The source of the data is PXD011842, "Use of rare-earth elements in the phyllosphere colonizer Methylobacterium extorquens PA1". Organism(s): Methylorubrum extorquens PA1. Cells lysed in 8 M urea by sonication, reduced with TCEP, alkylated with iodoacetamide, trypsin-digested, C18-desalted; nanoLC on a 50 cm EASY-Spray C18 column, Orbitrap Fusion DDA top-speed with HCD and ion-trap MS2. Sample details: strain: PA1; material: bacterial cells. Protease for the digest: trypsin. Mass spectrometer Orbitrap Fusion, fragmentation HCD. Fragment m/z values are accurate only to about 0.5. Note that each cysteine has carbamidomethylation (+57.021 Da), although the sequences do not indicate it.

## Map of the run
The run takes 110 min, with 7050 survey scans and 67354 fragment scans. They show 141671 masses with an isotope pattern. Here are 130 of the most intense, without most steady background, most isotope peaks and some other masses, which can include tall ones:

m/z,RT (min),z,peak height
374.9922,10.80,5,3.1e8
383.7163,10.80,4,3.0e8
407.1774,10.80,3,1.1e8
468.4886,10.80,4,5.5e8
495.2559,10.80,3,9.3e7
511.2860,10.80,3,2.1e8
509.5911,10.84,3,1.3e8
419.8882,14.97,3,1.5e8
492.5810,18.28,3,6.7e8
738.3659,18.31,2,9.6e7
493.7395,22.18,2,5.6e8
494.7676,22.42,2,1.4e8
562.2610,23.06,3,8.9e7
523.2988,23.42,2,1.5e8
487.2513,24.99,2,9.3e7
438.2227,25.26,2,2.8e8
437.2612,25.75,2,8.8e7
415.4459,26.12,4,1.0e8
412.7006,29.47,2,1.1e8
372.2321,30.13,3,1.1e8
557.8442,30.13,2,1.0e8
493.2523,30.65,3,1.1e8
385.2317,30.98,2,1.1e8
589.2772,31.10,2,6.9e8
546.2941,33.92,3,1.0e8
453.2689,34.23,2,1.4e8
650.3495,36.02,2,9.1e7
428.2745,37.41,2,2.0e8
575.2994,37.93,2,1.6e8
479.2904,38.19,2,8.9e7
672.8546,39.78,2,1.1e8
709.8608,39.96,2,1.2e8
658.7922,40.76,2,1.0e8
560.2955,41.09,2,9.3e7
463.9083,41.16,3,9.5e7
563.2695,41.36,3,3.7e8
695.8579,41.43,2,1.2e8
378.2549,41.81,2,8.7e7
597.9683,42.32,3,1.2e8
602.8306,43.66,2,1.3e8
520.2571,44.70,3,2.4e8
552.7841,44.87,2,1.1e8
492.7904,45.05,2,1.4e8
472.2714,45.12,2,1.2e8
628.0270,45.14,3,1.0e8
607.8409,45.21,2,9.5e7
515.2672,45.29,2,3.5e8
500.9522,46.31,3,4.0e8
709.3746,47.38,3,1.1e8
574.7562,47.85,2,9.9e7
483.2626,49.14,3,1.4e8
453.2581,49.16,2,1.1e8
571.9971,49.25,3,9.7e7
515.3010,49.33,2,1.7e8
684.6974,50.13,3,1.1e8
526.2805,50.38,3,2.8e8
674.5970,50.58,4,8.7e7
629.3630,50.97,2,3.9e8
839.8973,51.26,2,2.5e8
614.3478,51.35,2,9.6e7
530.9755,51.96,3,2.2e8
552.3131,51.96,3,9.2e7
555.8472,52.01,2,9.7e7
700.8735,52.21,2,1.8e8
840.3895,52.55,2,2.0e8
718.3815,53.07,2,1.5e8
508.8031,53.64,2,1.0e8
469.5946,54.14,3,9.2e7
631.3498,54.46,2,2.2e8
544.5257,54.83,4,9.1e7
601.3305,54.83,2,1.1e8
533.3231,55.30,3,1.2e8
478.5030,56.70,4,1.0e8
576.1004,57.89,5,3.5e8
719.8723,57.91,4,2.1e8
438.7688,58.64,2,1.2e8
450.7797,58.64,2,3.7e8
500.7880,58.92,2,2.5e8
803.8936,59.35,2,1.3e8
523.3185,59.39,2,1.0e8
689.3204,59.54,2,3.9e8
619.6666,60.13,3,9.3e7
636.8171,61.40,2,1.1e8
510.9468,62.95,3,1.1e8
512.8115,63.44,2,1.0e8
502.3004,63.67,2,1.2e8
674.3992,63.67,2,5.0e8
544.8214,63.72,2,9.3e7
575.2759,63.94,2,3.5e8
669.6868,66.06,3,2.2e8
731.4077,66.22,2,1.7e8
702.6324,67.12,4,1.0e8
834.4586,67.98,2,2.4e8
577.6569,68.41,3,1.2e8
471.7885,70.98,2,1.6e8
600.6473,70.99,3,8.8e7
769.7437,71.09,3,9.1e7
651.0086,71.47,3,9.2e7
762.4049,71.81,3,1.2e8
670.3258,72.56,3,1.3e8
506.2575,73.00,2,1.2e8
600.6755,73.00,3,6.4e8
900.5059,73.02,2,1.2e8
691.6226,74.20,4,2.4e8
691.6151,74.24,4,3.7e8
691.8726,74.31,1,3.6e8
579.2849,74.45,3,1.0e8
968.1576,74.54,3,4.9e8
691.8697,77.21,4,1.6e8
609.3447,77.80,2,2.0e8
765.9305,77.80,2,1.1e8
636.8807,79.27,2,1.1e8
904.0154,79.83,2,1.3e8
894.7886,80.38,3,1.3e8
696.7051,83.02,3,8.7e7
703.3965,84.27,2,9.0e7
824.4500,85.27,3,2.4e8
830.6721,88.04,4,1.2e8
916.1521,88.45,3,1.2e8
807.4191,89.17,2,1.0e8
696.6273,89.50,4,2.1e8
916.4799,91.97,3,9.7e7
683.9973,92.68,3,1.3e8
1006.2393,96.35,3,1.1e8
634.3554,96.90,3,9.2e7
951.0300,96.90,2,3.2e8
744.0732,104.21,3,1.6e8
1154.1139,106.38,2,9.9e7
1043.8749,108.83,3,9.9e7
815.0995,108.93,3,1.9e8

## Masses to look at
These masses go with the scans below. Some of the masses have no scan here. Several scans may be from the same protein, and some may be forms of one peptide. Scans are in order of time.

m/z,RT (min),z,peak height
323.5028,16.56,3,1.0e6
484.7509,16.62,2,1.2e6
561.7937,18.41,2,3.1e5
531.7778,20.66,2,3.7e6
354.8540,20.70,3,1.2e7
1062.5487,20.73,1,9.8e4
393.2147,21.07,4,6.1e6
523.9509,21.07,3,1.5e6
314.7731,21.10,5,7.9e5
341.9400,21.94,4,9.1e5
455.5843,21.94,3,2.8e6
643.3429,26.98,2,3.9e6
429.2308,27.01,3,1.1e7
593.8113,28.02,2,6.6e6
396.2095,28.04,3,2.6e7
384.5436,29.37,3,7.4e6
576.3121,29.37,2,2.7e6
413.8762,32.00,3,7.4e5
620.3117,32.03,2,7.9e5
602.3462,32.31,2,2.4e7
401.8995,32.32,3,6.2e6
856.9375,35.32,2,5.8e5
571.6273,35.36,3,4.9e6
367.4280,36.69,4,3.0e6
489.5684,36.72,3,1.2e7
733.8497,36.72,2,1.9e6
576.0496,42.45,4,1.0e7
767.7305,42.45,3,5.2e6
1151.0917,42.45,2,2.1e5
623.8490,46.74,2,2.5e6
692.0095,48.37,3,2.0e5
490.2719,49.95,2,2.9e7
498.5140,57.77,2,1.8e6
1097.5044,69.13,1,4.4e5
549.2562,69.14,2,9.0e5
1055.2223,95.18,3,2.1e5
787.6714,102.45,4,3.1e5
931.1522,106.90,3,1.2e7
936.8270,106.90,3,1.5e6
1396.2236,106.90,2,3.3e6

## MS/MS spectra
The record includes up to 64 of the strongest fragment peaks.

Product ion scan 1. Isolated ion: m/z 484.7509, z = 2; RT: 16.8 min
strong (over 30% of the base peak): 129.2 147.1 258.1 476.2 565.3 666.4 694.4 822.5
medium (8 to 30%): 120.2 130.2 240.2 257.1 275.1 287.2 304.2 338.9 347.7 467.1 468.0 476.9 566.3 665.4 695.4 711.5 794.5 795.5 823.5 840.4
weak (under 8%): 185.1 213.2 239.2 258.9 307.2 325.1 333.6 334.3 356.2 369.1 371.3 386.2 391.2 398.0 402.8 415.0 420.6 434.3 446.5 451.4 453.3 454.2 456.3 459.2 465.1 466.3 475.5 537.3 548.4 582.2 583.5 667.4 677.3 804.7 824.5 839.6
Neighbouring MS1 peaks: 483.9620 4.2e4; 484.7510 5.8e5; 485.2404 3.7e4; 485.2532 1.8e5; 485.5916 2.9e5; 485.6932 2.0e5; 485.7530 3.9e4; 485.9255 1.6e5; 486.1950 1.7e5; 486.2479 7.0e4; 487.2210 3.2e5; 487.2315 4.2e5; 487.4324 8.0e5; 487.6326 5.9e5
Rank 1: FRFNEQK (0.98)
Protein: Translation initiation factor IF-3 (infC, B7KV98, Methylorubrum extorquens)
Explained peaks:
129.2: y1-H2O
147.1: y1
257.1: y2-H2O
275.1: y2
287.2: b2-NH3
304.2: b2
347.7: b5++
386.2: y3-H2O
434.3: b3-NH3
451.4: b3
476.2: parent-H2O++
537.3: a4
548.4: b4-NH3
565.3: b4
566.3: b4 iso1
665.4: y5
677.3: b5-NH3
694.4: b5
695.4: b5 iso1
822.5: b6

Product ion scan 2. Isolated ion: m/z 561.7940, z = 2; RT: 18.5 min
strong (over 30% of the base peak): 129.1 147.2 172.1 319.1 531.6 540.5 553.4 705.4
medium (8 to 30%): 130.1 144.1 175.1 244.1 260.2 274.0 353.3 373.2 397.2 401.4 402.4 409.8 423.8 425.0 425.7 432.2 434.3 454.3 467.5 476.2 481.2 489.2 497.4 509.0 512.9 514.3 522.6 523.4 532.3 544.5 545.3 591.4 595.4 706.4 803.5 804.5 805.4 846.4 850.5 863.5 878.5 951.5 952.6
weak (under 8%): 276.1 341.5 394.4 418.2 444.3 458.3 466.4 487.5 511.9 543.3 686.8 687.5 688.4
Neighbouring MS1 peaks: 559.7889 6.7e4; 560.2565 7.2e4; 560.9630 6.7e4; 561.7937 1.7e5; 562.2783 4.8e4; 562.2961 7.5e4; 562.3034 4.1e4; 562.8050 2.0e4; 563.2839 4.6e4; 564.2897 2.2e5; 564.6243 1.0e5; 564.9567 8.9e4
Rank 1: [Carbamyl]-QFVNHGHIK (0.90)
Protein: Small ribosomal subunit protein uS4 (rpsD, A9W966, Methylorubrum extorquens)
Explained peaks:
129.1: y1-H2O
144.1: a1
147.2: y1
172.1: b1
260.2: y2
319.1: b2
353.3: y6++
397.2: y3
418.2: b3
454.3: y4
514.3: b4-H2O
591.4: y5
687.5: y6-H2O
688.4: y6-NH3
705.4: y6
706.4: y6 iso1
804.5: y7
805.4: y7 iso1
846.4: b7-NH3
863.5: b7
951.5: y8
952.6: y8 iso1

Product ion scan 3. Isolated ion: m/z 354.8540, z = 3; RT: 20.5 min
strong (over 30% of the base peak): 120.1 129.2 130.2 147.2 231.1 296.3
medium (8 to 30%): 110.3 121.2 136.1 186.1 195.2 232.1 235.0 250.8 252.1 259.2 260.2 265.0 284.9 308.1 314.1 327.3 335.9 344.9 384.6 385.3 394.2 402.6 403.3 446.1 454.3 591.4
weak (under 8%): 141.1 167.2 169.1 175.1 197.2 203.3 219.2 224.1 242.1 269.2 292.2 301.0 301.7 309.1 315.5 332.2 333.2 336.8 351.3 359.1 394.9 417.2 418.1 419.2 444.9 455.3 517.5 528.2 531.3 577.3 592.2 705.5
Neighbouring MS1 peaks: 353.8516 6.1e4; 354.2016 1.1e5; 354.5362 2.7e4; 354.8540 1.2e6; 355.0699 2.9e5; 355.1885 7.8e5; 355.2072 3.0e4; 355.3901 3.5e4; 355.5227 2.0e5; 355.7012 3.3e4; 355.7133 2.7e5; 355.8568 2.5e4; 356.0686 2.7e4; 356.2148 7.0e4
Relative to scan 2, the neutral mass is about 60.03 Da lighter. The peaks in common include that scan's y1, y2, y4, y5 and y6. Shifted by that mass: that scan's b2 to 259.2.
Rank 1: [Gln->pyro-Glu]-QFVNHGHIK (0.98)
Protein: Small ribosomal subunit protein uS4 (rpsD, A9W966, Methylorubrum extorquens)
Explained peaks:
110.3: H immonium
120.1: F immonium
129.2: y1-H2O
147.2: y1
231.1: a2
259.2: b2
260.2: y2
296.3: y5++
402.6: b7++ or y7++
454.3: y4
591.4: y5
705.5: y6

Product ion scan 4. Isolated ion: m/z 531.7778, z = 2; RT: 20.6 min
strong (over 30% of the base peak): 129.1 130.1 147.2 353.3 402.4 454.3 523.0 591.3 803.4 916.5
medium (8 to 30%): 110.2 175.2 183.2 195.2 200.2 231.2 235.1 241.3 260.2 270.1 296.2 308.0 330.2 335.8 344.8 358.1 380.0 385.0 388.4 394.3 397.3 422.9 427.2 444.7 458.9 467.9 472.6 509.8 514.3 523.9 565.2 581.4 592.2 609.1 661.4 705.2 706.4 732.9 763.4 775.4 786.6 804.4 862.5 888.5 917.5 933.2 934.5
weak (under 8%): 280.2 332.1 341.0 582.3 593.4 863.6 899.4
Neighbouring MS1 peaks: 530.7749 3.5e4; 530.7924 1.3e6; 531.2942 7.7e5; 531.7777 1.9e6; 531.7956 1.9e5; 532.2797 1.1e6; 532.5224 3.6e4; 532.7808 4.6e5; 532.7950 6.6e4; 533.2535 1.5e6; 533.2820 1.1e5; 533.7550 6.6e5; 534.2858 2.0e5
The same neutral mass as scan 3, in a different charge state and at about the same time. Recurring here: scan 3's y1, y2, y4, y5 and y6.
Rank 1: [Gln->pyro-Glu]-QFVNHGHIK (0.99)
Protein: Small ribosomal subunit protein uS4 (rpsD, A9W966, Methylorubrum extorquens)
Explained peaks:
110.2: H immonium
129.1: y1-H2O
147.2: y1
231.2: a2
260.2: y2
296.2: y5++ or b5-H2O++
330.2: a3
341.0: b3-NH3
353.3: y6++
358.1: b3
397.3: y3
402.4: b7++
454.3: y4
523.0: parent-H2O++
591.3: y5
609.1: b5
705.2: y6
803.4: b7
899.4: b8-NH3
916.5: b8
917.5: b8 iso1
934.5: y8-NH3

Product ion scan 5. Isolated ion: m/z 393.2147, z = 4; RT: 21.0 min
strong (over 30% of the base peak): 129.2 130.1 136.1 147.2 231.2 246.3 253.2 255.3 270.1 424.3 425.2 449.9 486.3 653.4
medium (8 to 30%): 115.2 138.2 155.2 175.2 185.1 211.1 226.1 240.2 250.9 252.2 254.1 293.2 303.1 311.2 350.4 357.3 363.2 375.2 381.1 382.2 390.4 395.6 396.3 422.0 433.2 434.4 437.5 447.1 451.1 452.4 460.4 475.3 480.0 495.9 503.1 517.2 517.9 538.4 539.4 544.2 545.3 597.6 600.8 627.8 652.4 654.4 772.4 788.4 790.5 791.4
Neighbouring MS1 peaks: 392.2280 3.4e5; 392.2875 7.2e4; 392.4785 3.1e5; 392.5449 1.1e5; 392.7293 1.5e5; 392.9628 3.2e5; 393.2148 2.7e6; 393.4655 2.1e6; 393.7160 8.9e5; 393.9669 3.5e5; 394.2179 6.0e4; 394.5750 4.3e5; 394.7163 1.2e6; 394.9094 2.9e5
Rank 1: LRPGIDKHDYEVK (0.99)
Protein: Translation initiation factor IF-3 (infC, B7KV98, Methylorubrum extorquens)
Explained peaks:
129.2: y1-H2O
136.1: Y immonium
147.2: y1
246.3: y2
270.1: b2 or y4++
357.3: y3-H2O
375.2: y3
424.3: b4
425.2: b4 iso1
486.3: y12+++
517.2: b9++ or y8++
538.4: y4
652.4: b6
653.4: y5
654.4: y5 iso1
790.5: y6

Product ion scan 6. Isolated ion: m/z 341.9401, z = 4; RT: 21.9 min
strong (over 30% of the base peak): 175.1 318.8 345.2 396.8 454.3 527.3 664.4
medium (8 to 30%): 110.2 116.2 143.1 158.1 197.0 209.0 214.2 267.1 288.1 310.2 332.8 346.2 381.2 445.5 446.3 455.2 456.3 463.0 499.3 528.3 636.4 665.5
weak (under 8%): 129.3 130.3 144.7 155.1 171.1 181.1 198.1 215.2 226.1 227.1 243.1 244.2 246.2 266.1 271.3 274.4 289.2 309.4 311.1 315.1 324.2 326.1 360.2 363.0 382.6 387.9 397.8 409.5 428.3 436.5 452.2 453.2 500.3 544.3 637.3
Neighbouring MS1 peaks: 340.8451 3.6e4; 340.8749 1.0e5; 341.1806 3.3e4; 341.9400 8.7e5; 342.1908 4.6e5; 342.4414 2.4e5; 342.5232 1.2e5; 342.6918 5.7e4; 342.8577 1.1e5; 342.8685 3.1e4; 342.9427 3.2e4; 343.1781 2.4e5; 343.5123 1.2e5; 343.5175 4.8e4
Rank 1: GREIAHQDIGLR (0.99)
Protein: Translation initiation factor IF-3 (infC, B7KV98, Methylorubrum extorquens)
Explained peaks:
175.1: y1
197.0: b2-NH3
214.2: b2
288.1: y2
326.1: b3-NH3
332.8: b6++
345.2: y3
396.8: b7++
454.3: b8++
499.3: a5
527.3: b5
528.3: b5 iso1
664.4: b6
665.5: b6 iso1

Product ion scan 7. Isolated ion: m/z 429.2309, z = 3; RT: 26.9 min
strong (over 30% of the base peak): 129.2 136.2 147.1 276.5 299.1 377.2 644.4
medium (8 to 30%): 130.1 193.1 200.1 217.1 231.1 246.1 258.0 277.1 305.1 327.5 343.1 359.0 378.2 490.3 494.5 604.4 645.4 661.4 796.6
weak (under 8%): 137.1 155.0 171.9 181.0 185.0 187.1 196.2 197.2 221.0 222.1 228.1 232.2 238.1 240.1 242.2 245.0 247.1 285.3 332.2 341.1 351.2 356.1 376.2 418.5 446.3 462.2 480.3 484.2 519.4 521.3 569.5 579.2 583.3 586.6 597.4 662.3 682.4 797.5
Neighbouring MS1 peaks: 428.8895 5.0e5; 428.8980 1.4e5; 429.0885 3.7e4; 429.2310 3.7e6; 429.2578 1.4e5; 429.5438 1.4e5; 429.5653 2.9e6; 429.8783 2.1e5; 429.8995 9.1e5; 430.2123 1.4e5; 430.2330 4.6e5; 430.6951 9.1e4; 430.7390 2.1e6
Rank 1: LKGYYGNITEK (0.99)
Protein: Small ribosomal subunit protein uS4 (rpsD, A9W966, Methylorubrum extorquens)
Explained peaks:
129.2: y1-H2O
136.2: Y immonium
147.1: y1
242.2: b2
299.1: b3
377.2: y3
378.2: y3 iso1
462.2: b4
490.3: y4
494.5: y8++
604.4: y5
661.4: y6
662.3: y6 iso1
682.4: b6

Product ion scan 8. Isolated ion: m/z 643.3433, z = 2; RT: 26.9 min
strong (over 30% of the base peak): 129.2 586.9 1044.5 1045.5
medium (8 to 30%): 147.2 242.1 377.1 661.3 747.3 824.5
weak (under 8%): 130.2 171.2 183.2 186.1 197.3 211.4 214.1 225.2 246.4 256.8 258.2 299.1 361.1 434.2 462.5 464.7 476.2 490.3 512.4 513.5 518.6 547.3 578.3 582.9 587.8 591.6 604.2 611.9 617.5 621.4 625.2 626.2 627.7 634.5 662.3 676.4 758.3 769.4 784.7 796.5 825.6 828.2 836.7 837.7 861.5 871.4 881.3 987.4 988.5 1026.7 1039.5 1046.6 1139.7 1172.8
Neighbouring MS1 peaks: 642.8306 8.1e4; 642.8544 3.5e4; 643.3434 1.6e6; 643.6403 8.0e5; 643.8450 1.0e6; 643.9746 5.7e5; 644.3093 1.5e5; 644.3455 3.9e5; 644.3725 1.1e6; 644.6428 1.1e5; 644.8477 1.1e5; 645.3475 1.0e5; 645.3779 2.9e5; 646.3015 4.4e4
The same neutral mass as scan 7, at another charge and at about the same time. Shared peaks include that scan's b2, b3, y1, y3, y4 and y6.
Rank 1: LKGYYGNITEK (0.99)
Protein: Small ribosomal subunit protein uS4 (rpsD, A9W966, Methylorubrum extorquens)
Explained peaks:
129.2: y1-H2O
147.2: y1
214.1: a2
225.2: b2-NH3
242.1: b2
258.2: y2-H2O
299.1: b3
377.1: y3
434.2: a4
490.3: y4
586.9: y10++
625.2: b5
661.3: y6
662.3: y6 iso1
796.5: b7
824.5: y7
825.6: y7 iso1
987.4: y8
988.5: y8 iso1
1044.5: y9
1045.5: y9 iso1

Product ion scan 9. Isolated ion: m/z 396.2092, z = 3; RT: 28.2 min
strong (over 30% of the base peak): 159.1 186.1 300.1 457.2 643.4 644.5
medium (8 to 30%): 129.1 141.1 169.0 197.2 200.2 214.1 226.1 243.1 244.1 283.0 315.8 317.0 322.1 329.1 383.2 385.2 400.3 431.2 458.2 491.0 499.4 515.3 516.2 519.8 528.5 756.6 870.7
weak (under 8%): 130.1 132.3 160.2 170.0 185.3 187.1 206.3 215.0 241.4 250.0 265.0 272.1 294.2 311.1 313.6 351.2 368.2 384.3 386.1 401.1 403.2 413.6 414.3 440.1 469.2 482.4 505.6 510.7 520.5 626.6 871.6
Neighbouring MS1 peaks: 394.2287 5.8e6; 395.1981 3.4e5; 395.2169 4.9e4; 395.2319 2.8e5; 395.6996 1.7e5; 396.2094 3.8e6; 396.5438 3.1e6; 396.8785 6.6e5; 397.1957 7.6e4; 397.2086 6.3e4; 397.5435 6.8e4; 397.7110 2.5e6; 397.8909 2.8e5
Rank 1: MGQNIWGRPK (0.99)
Protein: Small ribosomal subunit protein uS4 (rpsD, A9W966, Methylorubrum extorquens)
Explained peaks:
129.1: y1-H2O
159.1: W immonium
226.1: y2-H2O
244.1: y2
300.1: b3-NH3
317.0: b3
322.1: y5++
383.2: y3-NH3
384.3: y3-NH3 iso1
385.2: b7-H2O++
400.3: y3
431.2: b4
457.2: y4
458.2: y4 iso1
528.5: y9++
643.4: y5
644.5: y5 iso1
756.6: y6
870.7: y7
871.6: y7 iso1

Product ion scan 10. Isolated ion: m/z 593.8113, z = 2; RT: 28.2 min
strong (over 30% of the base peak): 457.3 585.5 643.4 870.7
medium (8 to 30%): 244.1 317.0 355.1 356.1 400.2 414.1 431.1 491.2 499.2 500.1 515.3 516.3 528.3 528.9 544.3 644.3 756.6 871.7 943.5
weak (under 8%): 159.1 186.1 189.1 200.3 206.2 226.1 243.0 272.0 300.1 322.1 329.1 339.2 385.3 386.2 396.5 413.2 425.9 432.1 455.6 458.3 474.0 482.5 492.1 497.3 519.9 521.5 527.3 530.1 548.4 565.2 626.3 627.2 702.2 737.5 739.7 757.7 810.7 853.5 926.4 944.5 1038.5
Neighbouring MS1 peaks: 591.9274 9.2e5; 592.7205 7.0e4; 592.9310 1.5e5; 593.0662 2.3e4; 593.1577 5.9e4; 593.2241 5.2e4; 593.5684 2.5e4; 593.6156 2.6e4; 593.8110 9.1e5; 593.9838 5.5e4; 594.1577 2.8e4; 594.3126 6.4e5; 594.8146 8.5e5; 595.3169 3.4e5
Same neutral mass as scan 9, at another charge and at about the same time. Recurring here: scan 9's b4, y2, y3, y4, y5, y6, y7 and y9++.
Rank 1: MGQNIWGRPK (0.99)
Protein: Small ribosomal subunit protein uS4 (rpsD, A9W966, Methylorubrum extorquens)
Explained peaks:
159.1: W immonium
189.1: b2
226.1: y2-H2O
244.1: y2
300.1: b3-NH3
317.0: b3
400.2: y3
413.2: b4-H2O
414.1: b4-NH3
431.1: b4
432.1: b4 iso1
457.3: y4
458.3: y4 iso1
527.3: b5-NH3
528.3: y9++
544.3: b5
626.3: y5-NH3
627.2: y5-NH3 iso1
643.4: y5
644.3: y5 iso1
756.6: y6
757.7: y6 iso1
853.5: y7-NH3
870.7: y7
871.7: y7 iso1
926.4: b8-NH3
943.5: b8
944.5: b8 iso1
1038.5: y9-NH3

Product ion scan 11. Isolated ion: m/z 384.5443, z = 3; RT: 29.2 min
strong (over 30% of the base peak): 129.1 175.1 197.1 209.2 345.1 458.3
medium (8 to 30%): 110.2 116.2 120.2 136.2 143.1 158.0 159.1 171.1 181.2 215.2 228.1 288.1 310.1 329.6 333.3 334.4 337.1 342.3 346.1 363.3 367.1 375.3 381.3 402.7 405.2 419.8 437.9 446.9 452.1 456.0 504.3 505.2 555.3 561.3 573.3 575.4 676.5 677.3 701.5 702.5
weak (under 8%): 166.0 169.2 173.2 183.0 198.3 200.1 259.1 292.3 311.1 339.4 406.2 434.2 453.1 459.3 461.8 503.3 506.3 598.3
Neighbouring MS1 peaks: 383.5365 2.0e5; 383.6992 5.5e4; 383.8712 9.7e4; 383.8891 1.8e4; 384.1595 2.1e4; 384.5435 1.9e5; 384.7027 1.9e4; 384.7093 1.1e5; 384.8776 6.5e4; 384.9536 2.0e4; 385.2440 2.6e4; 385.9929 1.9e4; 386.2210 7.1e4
Compared with scan 6, the neutral mass is about 213.12 Da lighter. The peaks in common include that scan's y1, y2 and y3.
Rank 1: EIAHQDIGLR (0.99)
Protein: Translation initiation factor IF-3 (infC, B7KV98, Methylorubrum extorquens)
Explained peaks:
110.2: H immonium
173.2: y3++
175.1: y1
215.2: a2
288.1: y2
345.1: y3
419.8: y7++
458.3: y4
459.3: y4 iso1
573.3: y5
701.5: y6
702.5: y6 iso1

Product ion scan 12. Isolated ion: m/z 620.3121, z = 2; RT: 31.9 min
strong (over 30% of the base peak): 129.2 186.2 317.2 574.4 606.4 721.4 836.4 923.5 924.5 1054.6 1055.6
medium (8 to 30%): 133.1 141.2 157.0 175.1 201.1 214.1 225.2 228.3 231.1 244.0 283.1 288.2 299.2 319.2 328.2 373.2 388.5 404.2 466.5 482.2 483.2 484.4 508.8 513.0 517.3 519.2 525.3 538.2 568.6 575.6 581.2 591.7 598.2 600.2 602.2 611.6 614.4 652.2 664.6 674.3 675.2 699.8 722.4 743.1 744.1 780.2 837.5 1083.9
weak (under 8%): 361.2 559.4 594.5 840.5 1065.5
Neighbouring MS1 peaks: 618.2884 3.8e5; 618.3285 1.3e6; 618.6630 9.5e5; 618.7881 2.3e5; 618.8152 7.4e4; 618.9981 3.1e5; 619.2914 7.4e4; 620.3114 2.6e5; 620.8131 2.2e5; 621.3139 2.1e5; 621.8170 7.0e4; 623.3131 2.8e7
Rank 1: GKMSDFGTQLR (0.99)
Protein: Small ribosomal subunit protein uS4 (rpsD, A9W966, Methylorubrum extorquens)
Explained peaks:
157.0: y1-H2O
175.1: y1
186.2: b2
288.2: y2
299.2: b3-H2O
317.2: b3
361.2: y6++
404.2: b4
517.3: y4
519.2: b5
574.4: y5
575.6: y5 iso1
611.6: parent-H2O++
721.4: y6
722.4: y6 iso1
836.4: y7
837.5: y7 iso1
923.5: y8
924.5: y8 iso1
1054.6: y9
1055.6: y9 iso1
1065.5: b10

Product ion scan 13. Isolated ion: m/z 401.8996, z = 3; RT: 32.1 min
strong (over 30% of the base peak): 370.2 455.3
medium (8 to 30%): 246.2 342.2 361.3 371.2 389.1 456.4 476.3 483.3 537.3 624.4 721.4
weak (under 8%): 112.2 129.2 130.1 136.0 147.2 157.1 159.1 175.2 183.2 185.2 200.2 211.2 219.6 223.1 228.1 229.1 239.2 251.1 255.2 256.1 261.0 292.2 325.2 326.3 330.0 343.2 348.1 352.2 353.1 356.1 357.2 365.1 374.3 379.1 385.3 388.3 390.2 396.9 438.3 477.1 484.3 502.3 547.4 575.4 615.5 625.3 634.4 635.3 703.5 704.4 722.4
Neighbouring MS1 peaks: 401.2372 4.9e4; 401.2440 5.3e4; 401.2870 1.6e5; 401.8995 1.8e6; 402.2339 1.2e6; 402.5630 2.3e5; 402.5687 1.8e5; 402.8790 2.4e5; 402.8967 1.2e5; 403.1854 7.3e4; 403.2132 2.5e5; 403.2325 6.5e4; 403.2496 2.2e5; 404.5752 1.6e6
Rank 1: RVNIPSYQVK (0.99)
Protein: Small ribosomal subunit protein uS4 (rpsD, A9W966, Methylorubrum extorquens)
Explained peaks:
136.0: Y immonium
147.2: y1
239.2: b2-NH3
246.2: y2
256.1: b2
342.2: a3
361.3: y6++
370.2: b3
371.2: b3 iso1
374.3: y3
455.3: a4
483.3: b4
484.3: b4 iso1
537.3: y4
624.4: y5
625.3: y5 iso1
721.4: y6
722.4: y6 iso1

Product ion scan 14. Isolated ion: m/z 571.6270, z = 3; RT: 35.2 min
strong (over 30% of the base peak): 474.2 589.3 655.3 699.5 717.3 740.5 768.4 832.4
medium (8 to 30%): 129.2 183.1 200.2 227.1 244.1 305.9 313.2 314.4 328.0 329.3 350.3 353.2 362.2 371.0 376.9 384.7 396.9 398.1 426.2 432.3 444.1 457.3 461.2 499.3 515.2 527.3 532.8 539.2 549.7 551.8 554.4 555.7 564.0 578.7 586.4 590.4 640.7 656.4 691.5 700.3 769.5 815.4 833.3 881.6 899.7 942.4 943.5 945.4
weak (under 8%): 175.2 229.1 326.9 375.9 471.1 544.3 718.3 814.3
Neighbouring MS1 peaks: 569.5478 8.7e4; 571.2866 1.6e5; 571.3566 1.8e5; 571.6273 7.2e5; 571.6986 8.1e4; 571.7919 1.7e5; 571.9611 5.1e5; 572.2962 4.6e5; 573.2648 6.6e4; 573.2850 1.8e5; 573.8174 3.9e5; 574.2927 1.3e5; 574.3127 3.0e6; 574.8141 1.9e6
Rank 1: GVRDVQLIDQDGQNR (0.99)
Protein: Translation initiation factor IF-3 (infC, B7KV98, Methylorubrum extorquens)
Explained peaks:
129.2: a2
175.2: y1
313.2: b3
375.9: b7-H2O++
384.7: b7++
432.3: b8-H2O++
474.2: y4
527.3: b5
589.3: y5
590.4: y5 iso1
655.3: b6
656.4: b6 iso1
717.3: y6
718.3: y6 iso1
768.4: b7
769.5: b7 iso1
814.3: y7-H2O
832.4: y7
833.3: y7 iso1
881.6: b8
945.4: y8

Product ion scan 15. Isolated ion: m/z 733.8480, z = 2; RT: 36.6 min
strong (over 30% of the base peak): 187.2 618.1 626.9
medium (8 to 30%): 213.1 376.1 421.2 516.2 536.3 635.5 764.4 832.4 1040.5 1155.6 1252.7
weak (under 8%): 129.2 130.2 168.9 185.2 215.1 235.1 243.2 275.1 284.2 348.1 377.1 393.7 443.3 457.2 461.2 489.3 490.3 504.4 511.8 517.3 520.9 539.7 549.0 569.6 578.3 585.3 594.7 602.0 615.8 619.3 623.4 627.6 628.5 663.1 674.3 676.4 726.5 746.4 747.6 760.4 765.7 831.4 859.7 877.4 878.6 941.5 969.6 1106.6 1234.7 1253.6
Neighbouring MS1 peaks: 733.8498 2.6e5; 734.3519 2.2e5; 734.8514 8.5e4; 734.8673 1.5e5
Rank 1: DVPDYIEVDHHK (0.99)
Protein: Small ribosomal subunit protein uS4 (rpsD, A9W966, Methylorubrum extorquens)
Explained peaks:
129.2: y1-H2O
130.2: y1-NH3
187.2: a2
215.1: b2
421.2: y3
520.9: y8++
536.3: y4
578.3: y9++
618.1: y10-H2O++
626.9: y10++
635.5: y5
676.4: y11++
746.4: y6-H2O
764.4: y6
832.4: b7
877.4: y7
878.6: y7 iso1
1040.5: y8
1155.6: y9
1234.7: y10-H2O
1252.7: y10
1253.6: y10 iso1

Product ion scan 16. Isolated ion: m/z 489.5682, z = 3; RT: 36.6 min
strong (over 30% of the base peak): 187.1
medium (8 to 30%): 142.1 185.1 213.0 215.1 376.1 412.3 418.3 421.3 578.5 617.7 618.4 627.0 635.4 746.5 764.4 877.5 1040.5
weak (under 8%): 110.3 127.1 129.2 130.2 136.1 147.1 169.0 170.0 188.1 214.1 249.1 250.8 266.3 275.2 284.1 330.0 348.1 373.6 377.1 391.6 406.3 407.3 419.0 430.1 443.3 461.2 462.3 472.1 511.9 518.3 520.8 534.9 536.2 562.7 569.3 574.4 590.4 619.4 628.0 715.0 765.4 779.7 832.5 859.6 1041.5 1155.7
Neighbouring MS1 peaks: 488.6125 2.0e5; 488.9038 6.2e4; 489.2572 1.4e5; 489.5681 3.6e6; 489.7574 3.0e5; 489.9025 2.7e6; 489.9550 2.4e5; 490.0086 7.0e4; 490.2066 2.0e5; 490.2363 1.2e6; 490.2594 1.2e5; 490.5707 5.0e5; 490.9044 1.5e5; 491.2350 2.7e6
The same neutral mass as scan 15, in a different charge state and at about the same time. Shared peaks include scan 15's y5, y6, y7, y8, y8++, y9, y9++ and y10++.
Rank 1: DVPDYIEVDHHK (0.99)
Protein: Small ribosomal subunit protein uS4 (rpsD, A9W966, Methylorubrum extorquens)
Explained peaks:
129.2: y1-H2O
130.2: y1-NH3
136.1: Y immonium
147.1: y1
187.1: a2
215.1: b2
418.3: y10+++
421.3: y3
518.3: y4-H2O
520.8: y8++
536.2: y4
578.5: y9++
590.4: b5
627.0: y10++
635.4: y5
764.4: y6
765.4: y6 iso1
832.5: b7
877.5: y7
1040.5: y8
1041.5: y8 iso1
1155.7: y9

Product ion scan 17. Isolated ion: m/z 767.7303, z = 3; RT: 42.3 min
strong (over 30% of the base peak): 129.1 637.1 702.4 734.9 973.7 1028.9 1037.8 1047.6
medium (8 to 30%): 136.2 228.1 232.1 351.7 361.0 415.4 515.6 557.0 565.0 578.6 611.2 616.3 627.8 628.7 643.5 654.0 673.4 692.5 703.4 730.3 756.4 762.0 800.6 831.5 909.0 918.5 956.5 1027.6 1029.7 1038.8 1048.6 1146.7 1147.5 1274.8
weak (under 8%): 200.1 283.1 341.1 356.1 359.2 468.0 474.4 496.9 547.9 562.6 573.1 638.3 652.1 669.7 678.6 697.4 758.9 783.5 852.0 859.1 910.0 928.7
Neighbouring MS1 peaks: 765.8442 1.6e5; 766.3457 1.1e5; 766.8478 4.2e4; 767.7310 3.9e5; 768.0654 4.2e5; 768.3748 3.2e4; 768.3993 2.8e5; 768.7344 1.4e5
Rank 1: VKQETQEIAKVESEPMLEGR (0.99)
Protein: Translation initiation factor IF-3 (infC, B7KV98, Methylorubrum extorquens)
Explained peaks:
228.1: b2
232.1: y2
474.4: y4
565.0: y10-H2O++
578.6: b10++
627.8: b11++
673.4: y12++
692.5: b12++
697.4: b6-NH3
702.4: y6
703.4: y6 iso1
730.3: y13++
734.9: y19+++
762.0: parent-H2O+++
800.6: b14++
831.5: y7
909.0: y16++
918.5: y8
928.7: a8
956.5: b8
973.7: y17++
1027.6: b9
1037.8: y18++
1047.6: y9
1048.6: y9 iso1
1146.7: y10
1147.5: y10 iso1
1274.8: y11

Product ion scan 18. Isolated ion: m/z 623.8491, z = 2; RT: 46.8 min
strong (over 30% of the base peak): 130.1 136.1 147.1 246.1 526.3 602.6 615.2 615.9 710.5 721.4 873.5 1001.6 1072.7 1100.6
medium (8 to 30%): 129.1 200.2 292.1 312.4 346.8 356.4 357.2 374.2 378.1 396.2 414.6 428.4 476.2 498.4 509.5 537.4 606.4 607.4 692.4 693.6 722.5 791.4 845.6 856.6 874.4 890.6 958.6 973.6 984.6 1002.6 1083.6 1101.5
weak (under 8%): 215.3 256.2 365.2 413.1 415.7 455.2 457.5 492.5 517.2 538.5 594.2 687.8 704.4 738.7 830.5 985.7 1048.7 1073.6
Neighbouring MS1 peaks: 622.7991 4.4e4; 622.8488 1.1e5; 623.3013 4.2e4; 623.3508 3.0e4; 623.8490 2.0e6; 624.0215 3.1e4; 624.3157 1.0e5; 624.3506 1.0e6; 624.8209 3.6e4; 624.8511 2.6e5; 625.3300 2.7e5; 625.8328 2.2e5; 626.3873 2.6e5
Compared with scan 13, the neutral mass is about 43.01 Da heavier. Recurring here: that scan's y1, y2, y3, y4 and y6. Moved by the same mass: that scan's b4 to 526.3.
Rank 1: [Carbamyl]-RVNIPSYQVK (0.80)
Protein: Small ribosomal subunit protein uS4 (rpsD, A9W966, Methylorubrum extorquens), if the peptide is right
Explained peaks:
129.1: y1-H2O
130.1: y1-NH3
136.1: Y immonium
147.1: y1
200.2: b1
246.1: y2
312.4: b5++
357.2: y3-NH3
374.2: y3
396.2: b3-NH3
498.4: a4
526.3: b4
537.4: y4
606.4: b5-NH3 or y5-H2O
615.2: parent-H2O++
692.4: b6-H2O
693.6: b6-H2O iso1
704.4: y6-NH3
710.5: b6
721.4: y6
722.5: y6 iso1
873.5: b7
874.4: b7 iso1
984.6: b8-NH3
985.7: b8-NH3 iso1
1001.6: b8
1002.6: b8 iso1
1083.6: b9-NH3
1100.6: b9
1101.5: b9 iso1

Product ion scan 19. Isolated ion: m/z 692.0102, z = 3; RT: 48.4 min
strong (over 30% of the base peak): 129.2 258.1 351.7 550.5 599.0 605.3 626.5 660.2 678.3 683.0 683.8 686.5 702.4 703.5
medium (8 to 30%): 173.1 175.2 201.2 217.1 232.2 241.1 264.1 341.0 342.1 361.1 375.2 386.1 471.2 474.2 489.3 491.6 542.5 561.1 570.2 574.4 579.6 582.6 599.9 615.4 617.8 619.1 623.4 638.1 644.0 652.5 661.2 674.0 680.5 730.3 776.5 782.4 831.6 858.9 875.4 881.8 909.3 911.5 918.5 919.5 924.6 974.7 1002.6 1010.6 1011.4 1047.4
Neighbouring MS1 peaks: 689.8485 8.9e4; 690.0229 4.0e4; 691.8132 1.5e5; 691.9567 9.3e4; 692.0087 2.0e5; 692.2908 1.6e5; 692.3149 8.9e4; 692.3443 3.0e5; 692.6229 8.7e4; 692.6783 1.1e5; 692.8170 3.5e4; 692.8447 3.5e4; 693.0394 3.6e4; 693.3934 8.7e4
Against scan 17, the neutral mass is about 227.16 Da lighter. Shared peaks include scan 17's y2, y4, y6, y8, y9 and y16++.
Rank 1: QETQEIAKVESEPMLEGR (0.99)
Protein: Translation initiation factor IF-3 (infC, B7KV98, Methylorubrum extorquens)
Explained peaks:
175.2: y1
232.2: y2
258.1: b2
351.7: y6++
361.1: y3
474.2: y4
605.3: y5
638.1: y11++
702.4: y6
703.5: y6 iso1
909.3: y16++
911.5: b8-NH3
918.5: y8
919.5: y8 iso1
1047.4: y9

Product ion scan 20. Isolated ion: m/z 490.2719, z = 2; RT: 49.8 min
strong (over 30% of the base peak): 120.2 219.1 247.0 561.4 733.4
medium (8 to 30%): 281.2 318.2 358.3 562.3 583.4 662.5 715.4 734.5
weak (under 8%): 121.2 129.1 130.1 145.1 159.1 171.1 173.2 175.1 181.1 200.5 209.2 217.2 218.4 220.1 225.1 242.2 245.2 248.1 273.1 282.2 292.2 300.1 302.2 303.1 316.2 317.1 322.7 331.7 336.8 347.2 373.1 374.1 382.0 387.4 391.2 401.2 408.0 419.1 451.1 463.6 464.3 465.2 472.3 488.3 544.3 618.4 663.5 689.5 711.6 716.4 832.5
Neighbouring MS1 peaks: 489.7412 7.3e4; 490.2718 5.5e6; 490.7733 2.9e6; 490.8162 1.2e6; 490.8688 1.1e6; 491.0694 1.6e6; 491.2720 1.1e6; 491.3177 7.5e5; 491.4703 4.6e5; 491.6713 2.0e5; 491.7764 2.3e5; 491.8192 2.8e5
Rank 1: FVATPFAAR (0.99)
Protein: Small ribosomal subunit protein uS4 (rpsD, A9W966, Methylorubrum extorquens)
Explained peaks:
175.1: y1
219.1: a2
247.0: b2
281.2: y5++
317.1: y3
318.2: b3
331.7: y6++
358.3: y7-H2O++
419.1: b4
464.3: y4
465.2: y4 iso1
544.3: y5-NH3
561.4: y5
562.3: y5 iso1
662.5: y6
715.4: y7-H2O
733.4: y7
734.5: b7
832.5: y8

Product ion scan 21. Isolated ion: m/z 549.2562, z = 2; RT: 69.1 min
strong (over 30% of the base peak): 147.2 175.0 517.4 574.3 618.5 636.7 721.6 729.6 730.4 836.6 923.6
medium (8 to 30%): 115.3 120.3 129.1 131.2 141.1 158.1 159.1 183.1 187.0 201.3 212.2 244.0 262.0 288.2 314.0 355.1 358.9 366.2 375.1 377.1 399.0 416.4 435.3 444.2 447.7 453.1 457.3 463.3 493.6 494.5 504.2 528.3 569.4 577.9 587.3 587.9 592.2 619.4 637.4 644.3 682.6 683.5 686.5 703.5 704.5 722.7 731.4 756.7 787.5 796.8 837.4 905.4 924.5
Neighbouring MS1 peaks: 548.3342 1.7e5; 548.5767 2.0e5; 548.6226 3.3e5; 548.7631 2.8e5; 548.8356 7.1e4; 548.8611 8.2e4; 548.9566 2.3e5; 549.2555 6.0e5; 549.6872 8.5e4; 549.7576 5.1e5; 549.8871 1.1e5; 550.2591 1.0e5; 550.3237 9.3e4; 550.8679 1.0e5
Compared with scan 12, the neutral mass is about 142.11 Da lighter. Recurring here: that scan's y4, y5, y6, y7 and y8. Moved by the same mass: scan 12's b5 to 377.1 (b3 here).
Rank 1: [Carbamyl]-MSDFGTQLR (0.85)
Protein: Small ribosomal subunit protein uS4 (rpsD, A9W966, Methylorubrum extorquens)
Explained peaks:
120.3: F immonium
147.2: a1
175.0: b1 or y1
288.2: y2 or y5++
377.1: b3
416.4: y3
517.4: y4
574.3: y5
682.6: b6
703.5: y6-H2O
704.5: y6-NH3
721.6: y6
722.7: y6 iso1
836.6: y7
905.4: b8-H2O or y8-H2O
923.6: y8
924.5: y8 iso1

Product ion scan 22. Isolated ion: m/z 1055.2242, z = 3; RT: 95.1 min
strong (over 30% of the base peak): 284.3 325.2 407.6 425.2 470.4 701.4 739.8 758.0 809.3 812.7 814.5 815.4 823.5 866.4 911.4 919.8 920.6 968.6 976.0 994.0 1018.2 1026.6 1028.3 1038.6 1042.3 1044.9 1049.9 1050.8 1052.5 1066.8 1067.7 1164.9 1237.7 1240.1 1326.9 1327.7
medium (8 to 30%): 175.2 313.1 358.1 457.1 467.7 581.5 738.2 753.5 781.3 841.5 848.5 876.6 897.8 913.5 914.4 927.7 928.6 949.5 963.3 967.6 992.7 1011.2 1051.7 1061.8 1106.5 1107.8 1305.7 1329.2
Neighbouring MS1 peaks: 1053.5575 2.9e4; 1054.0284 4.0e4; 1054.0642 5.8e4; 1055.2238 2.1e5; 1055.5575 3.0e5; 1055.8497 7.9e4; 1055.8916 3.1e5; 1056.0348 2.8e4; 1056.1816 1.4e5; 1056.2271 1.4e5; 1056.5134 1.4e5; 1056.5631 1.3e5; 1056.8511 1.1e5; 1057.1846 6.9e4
Rank 1: VTRIPGLTEVPYPVQM[Oxidation]EPNLVIEFYSR (0.98)
Protein: Small ribosomal subunit protein uS4 (rpsD, A9W966, Methylorubrum extorquens)
Explained peaks:
175.2: y1
284.3: b5++
313.1: b6++
425.2: y3
470.4: b4
701.4: y5
814.5: y6
815.4: y6 iso1
913.5: y7
919.8: y15++
967.6: b9
1026.6: y8
1066.8: b10
1067.7: b10 iso1
1237.7: y10
1326.9: b12

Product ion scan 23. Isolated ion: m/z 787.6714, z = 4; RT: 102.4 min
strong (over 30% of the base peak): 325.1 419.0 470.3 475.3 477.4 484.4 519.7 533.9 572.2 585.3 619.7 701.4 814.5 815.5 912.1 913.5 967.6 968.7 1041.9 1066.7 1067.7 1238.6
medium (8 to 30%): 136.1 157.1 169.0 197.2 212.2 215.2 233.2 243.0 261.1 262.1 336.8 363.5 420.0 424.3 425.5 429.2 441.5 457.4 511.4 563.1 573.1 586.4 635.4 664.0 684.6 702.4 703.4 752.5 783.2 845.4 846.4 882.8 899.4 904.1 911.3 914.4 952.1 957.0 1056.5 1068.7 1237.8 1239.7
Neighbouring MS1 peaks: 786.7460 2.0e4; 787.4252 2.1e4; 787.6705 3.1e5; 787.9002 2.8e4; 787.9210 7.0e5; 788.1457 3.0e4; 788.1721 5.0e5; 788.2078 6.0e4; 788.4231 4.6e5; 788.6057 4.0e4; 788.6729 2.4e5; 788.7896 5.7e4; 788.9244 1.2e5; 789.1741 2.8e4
Compared with scan 22, this peptide measures about 15.99 Da lighter. The peaks in common include that scan's b4, b9, b10, y5, y6, y7 and y10.
Rank 1: VTRIPGLTEVPYPVQMEPNLVIEFYSR (0.90)
Protein: Small ribosomal subunit protein uS4 (rpsD, A9W966, Methylorubrum extorquens)
Explained peaks:
136.1: Y immonium
157.1: y1-H2O
457.4: y7++
470.3: b4
484.4: b9++
533.9: b10++
572.2: y4
573.1: y4 iso1
664.0: b12++
701.4: y5
702.4: y5 iso1
783.2: parent-H2O++++
814.5: y6
815.5: y6 iso1
913.5: y7
967.6: b9
968.7: b9 iso1
1041.9: y17++
1066.7: b10
1067.7: b10 iso1
1237.8: y10

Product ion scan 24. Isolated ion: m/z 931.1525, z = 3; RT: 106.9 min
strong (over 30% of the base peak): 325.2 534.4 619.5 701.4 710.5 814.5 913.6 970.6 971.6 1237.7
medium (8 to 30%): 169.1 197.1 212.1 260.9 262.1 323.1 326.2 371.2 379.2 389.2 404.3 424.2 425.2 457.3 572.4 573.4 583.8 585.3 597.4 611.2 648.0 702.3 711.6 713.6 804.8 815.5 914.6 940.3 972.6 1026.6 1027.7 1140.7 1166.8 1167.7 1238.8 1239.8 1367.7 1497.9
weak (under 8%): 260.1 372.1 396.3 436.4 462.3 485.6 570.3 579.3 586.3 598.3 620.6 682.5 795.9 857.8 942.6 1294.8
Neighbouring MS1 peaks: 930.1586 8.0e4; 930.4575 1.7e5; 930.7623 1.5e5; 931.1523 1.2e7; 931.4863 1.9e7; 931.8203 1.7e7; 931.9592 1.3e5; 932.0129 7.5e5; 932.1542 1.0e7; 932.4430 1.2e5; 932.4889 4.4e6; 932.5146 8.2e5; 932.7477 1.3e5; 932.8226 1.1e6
Against scan 23, the neutral mass is about 356.22 Da lighter. The peaks in common include that scan's y4, y5, y6, y7, y7++ and y10. Moved by the same mass: that scan's b10 to 710.5 (b7 here).
Rank 1: IPGLTEVPYPVQMEPNLVIEFYSR (0.99)
Protein: Small ribosomal subunit protein uS4 (rpsD, A9W966, Methylorubrum extorquens)
Explained peaks:
404.3: b8++
425.2: y3
457.3: y7++
534.4: b10++
572.4: y4
573.4: y4 iso1
619.5: y10++
648.0: b12++
682.5: a7
701.4: y5
702.3: y5 iso1
710.5: b7
711.6: b7 iso1
713.6: b13++
814.5: y6
815.5: y6 iso1
913.6: y7
914.6: y7 iso1
940.3: b17++
942.6: a9
970.6: b9
971.6: b9 iso1
1026.6: y8
1027.7: y8 iso1
1140.7: y9
1166.8: b11
1237.7: y10
1238.8: y10 iso1
1294.8: b12
1497.9: y12

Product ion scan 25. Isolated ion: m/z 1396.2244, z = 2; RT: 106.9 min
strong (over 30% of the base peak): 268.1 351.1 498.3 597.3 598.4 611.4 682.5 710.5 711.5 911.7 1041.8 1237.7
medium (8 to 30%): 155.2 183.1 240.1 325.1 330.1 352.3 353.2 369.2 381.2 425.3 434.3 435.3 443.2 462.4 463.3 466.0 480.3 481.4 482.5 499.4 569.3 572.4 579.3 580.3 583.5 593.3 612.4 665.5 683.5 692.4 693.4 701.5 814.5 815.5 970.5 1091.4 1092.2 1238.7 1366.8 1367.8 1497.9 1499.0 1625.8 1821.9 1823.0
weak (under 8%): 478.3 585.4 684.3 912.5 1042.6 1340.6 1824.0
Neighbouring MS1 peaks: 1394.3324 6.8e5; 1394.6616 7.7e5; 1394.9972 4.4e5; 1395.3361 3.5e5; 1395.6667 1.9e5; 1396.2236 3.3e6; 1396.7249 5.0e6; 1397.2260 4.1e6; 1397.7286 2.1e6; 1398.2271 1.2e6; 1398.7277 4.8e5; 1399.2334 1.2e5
The same neutral mass as scan 24, in a different charge state and at about the same time. The peaks in common include that scan's b7, b9, y3, y4, y5, y6, y10 and y12.
Rank 1: IPGLTEVPYPVQMEPNLVIEFYSR (0.99)
Protein: Small ribosomal subunit protein uS4 (rpsD, A9W966, Methylorubrum extorquens)
Explained peaks:
183.1: a2
240.1: a3
268.1: b3
381.2: b4
425.3: y3
482.5: b5
572.4: y4
593.3: b6-H2O
611.4: b6
612.4: b6 iso1
682.5: a7
692.4: b7-H2O
693.4: b7-H2O iso1
701.5: y5
710.5: b7
711.5: b7 iso1
814.5: y6
815.5: y6 iso1
911.7: y15++
970.5: b9
1041.8: y17++
1091.4: y18++
1237.7: y10
1238.7: y10 iso1
1366.8: y11
1367.8: y11 iso1
1497.9: y12
1625.8: y13
1821.9: y15
1823.0: y15 iso1

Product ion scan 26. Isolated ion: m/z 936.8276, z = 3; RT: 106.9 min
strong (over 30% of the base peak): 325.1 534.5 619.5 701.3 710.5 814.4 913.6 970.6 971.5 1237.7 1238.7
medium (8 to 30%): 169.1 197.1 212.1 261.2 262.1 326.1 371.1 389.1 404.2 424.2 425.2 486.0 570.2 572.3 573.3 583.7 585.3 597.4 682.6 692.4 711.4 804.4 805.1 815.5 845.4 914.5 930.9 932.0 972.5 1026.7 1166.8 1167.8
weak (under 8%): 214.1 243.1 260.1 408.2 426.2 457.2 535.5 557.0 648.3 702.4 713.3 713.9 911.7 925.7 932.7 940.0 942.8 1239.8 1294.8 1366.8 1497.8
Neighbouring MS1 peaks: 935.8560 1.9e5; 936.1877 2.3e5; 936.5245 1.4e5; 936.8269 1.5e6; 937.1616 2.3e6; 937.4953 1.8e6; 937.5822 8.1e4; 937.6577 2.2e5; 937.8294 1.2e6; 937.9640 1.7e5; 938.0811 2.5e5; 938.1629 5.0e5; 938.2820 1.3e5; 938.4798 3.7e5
Rank 1: IPGLTEVPYPVQM[Oxidation]EPNLVIEFYSR as its M+1 isotope (0.85)
Protein: Small ribosomal subunit protein uS4 (rpsD, A9W966, Methylorubrum extorquens)
Explained peaks:
262.1: y2
408.2: y3-NH3
425.2: y3
426.2: y3 iso1
457.2: y7++
486.0: b9++
534.5: b10++
572.3: y4
619.5: y10++
692.4: b7-H2O
701.3: y5
702.4: y5 iso1
710.5: b7
711.4: b7 iso1
814.4: y6
815.5: y6 iso1
913.6: y7
914.5: y7 iso1
970.6: b9
971.5: b9 iso1
1026.7: y8
1166.8: b11
1167.8: b11 iso1
1237.7: y10
1238.7: y10 iso1
1294.8: b12
1366.8: y11

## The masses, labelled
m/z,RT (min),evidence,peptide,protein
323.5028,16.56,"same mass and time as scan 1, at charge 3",FRFNEQK,infC
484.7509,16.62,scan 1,FRFNEQK,infC
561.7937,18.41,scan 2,[Carbamyl]-QFVNHGHIK,rpsD
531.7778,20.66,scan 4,[Gln->pyro-Glu]-QFVNHGHIK,rpsD
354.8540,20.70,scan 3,[Gln->pyro-Glu]-QFVNHGHIK,rpsD
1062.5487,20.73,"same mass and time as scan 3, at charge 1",[Gln->pyro-Glu]-QFVNHGHIK,rpsD
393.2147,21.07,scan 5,LRPGIDKHDYEVK,infC
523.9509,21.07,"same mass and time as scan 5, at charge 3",LRPGIDKHDYEVK,infC
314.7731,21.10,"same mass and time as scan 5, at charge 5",LRPGIDKHDYEVK,infC
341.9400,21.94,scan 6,GREIAHQDIGLR,infC
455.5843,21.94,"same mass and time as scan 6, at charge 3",GREIAHQDIGLR,infC
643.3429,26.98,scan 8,LKGYYGNITEK,rpsD
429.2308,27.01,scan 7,LKGYYGNITEK,rpsD
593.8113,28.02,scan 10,MGQNIWGRPK,rpsD
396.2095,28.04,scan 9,MGQNIWGRPK,rpsD
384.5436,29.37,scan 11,EIAHQDIGLR,infC
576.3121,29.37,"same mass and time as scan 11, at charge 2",EIAHQDIGLR,infC
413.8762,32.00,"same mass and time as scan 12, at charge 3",GKMSDFGTQLR,rpsD
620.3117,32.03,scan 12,GKMSDFGTQLR,rpsD
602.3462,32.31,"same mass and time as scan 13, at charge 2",RVNIPSYQVK,rpsD
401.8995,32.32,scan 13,RVNIPSYQVK,rpsD
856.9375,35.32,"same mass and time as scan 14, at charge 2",GVRDVQLIDQDGQNR,infC
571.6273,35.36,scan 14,GVRDVQLIDQDGQNR,infC
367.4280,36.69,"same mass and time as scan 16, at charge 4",DVPDYIEVDHHK,rpsD
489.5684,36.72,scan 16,DVPDYIEVDHHK,rpsD
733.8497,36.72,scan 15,DVPDYIEVDHHK,rpsD
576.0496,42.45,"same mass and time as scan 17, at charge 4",VKQETQEIAKVESEPMLEGR,infC
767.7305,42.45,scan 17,VKQETQEIAKVESEPMLEGR,infC
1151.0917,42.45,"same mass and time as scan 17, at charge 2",VKQETQEIAKVESEPMLEGR,infC
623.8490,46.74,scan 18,[Carbamyl]-RVNIPSYQVK (uncertain),"rpsD, if the peptide is right"
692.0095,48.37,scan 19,QETQEIAKVESEPMLEGR,infC
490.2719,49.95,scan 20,FVATPFAAR,rpsD
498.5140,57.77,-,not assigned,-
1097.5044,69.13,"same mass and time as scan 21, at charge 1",[Carbamyl]-MSDFGTQLR,rpsD
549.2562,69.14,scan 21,[Carbamyl]-MSDFGTQLR,rpsD
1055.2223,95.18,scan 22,VTRIPGLTEVPYPVQM[Oxidation]EPNLVIEFYSR,rpsD
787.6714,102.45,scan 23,VTRIPGLTEVPYPVQMEPNLVIEFYSR,rpsD
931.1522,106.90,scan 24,IPGLTEVPYPVQMEPNLVIEFYSR,rpsD
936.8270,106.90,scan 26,IPGLTEVPYPVQM[Oxidation]EPNLVIEFYSR as its M+1 isotope,rpsD
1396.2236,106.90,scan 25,IPGLTEVPYPVQMEPNLVIEFYSR,rpsD

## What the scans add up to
- Scans 1, 5, 6, 11, 14, 17 and 19: 7 peptides of Translation initiation factor IF-3 (infC, B7KV98, Methylorubrum extorquens). These scans cover residues 17-31, 70-76, 95-107, 129-140 and 145-164 of its 173 residues.
- Scans 2, 3, 4, 7, 8, 9, 10, 12, 13, 15, 16, 20, 21, 22, 23, 24, 25 and 26: 10 peptides of Small ribosomal subunit protein uS4 (rpsD, A9W966, Methylorubrum extorquens). These scans cover residues 15-24, 43-53, 58-68, 105-122, 127-136, 163-174 and 179-205 of its 205 residues. Scan 18 may belong here too.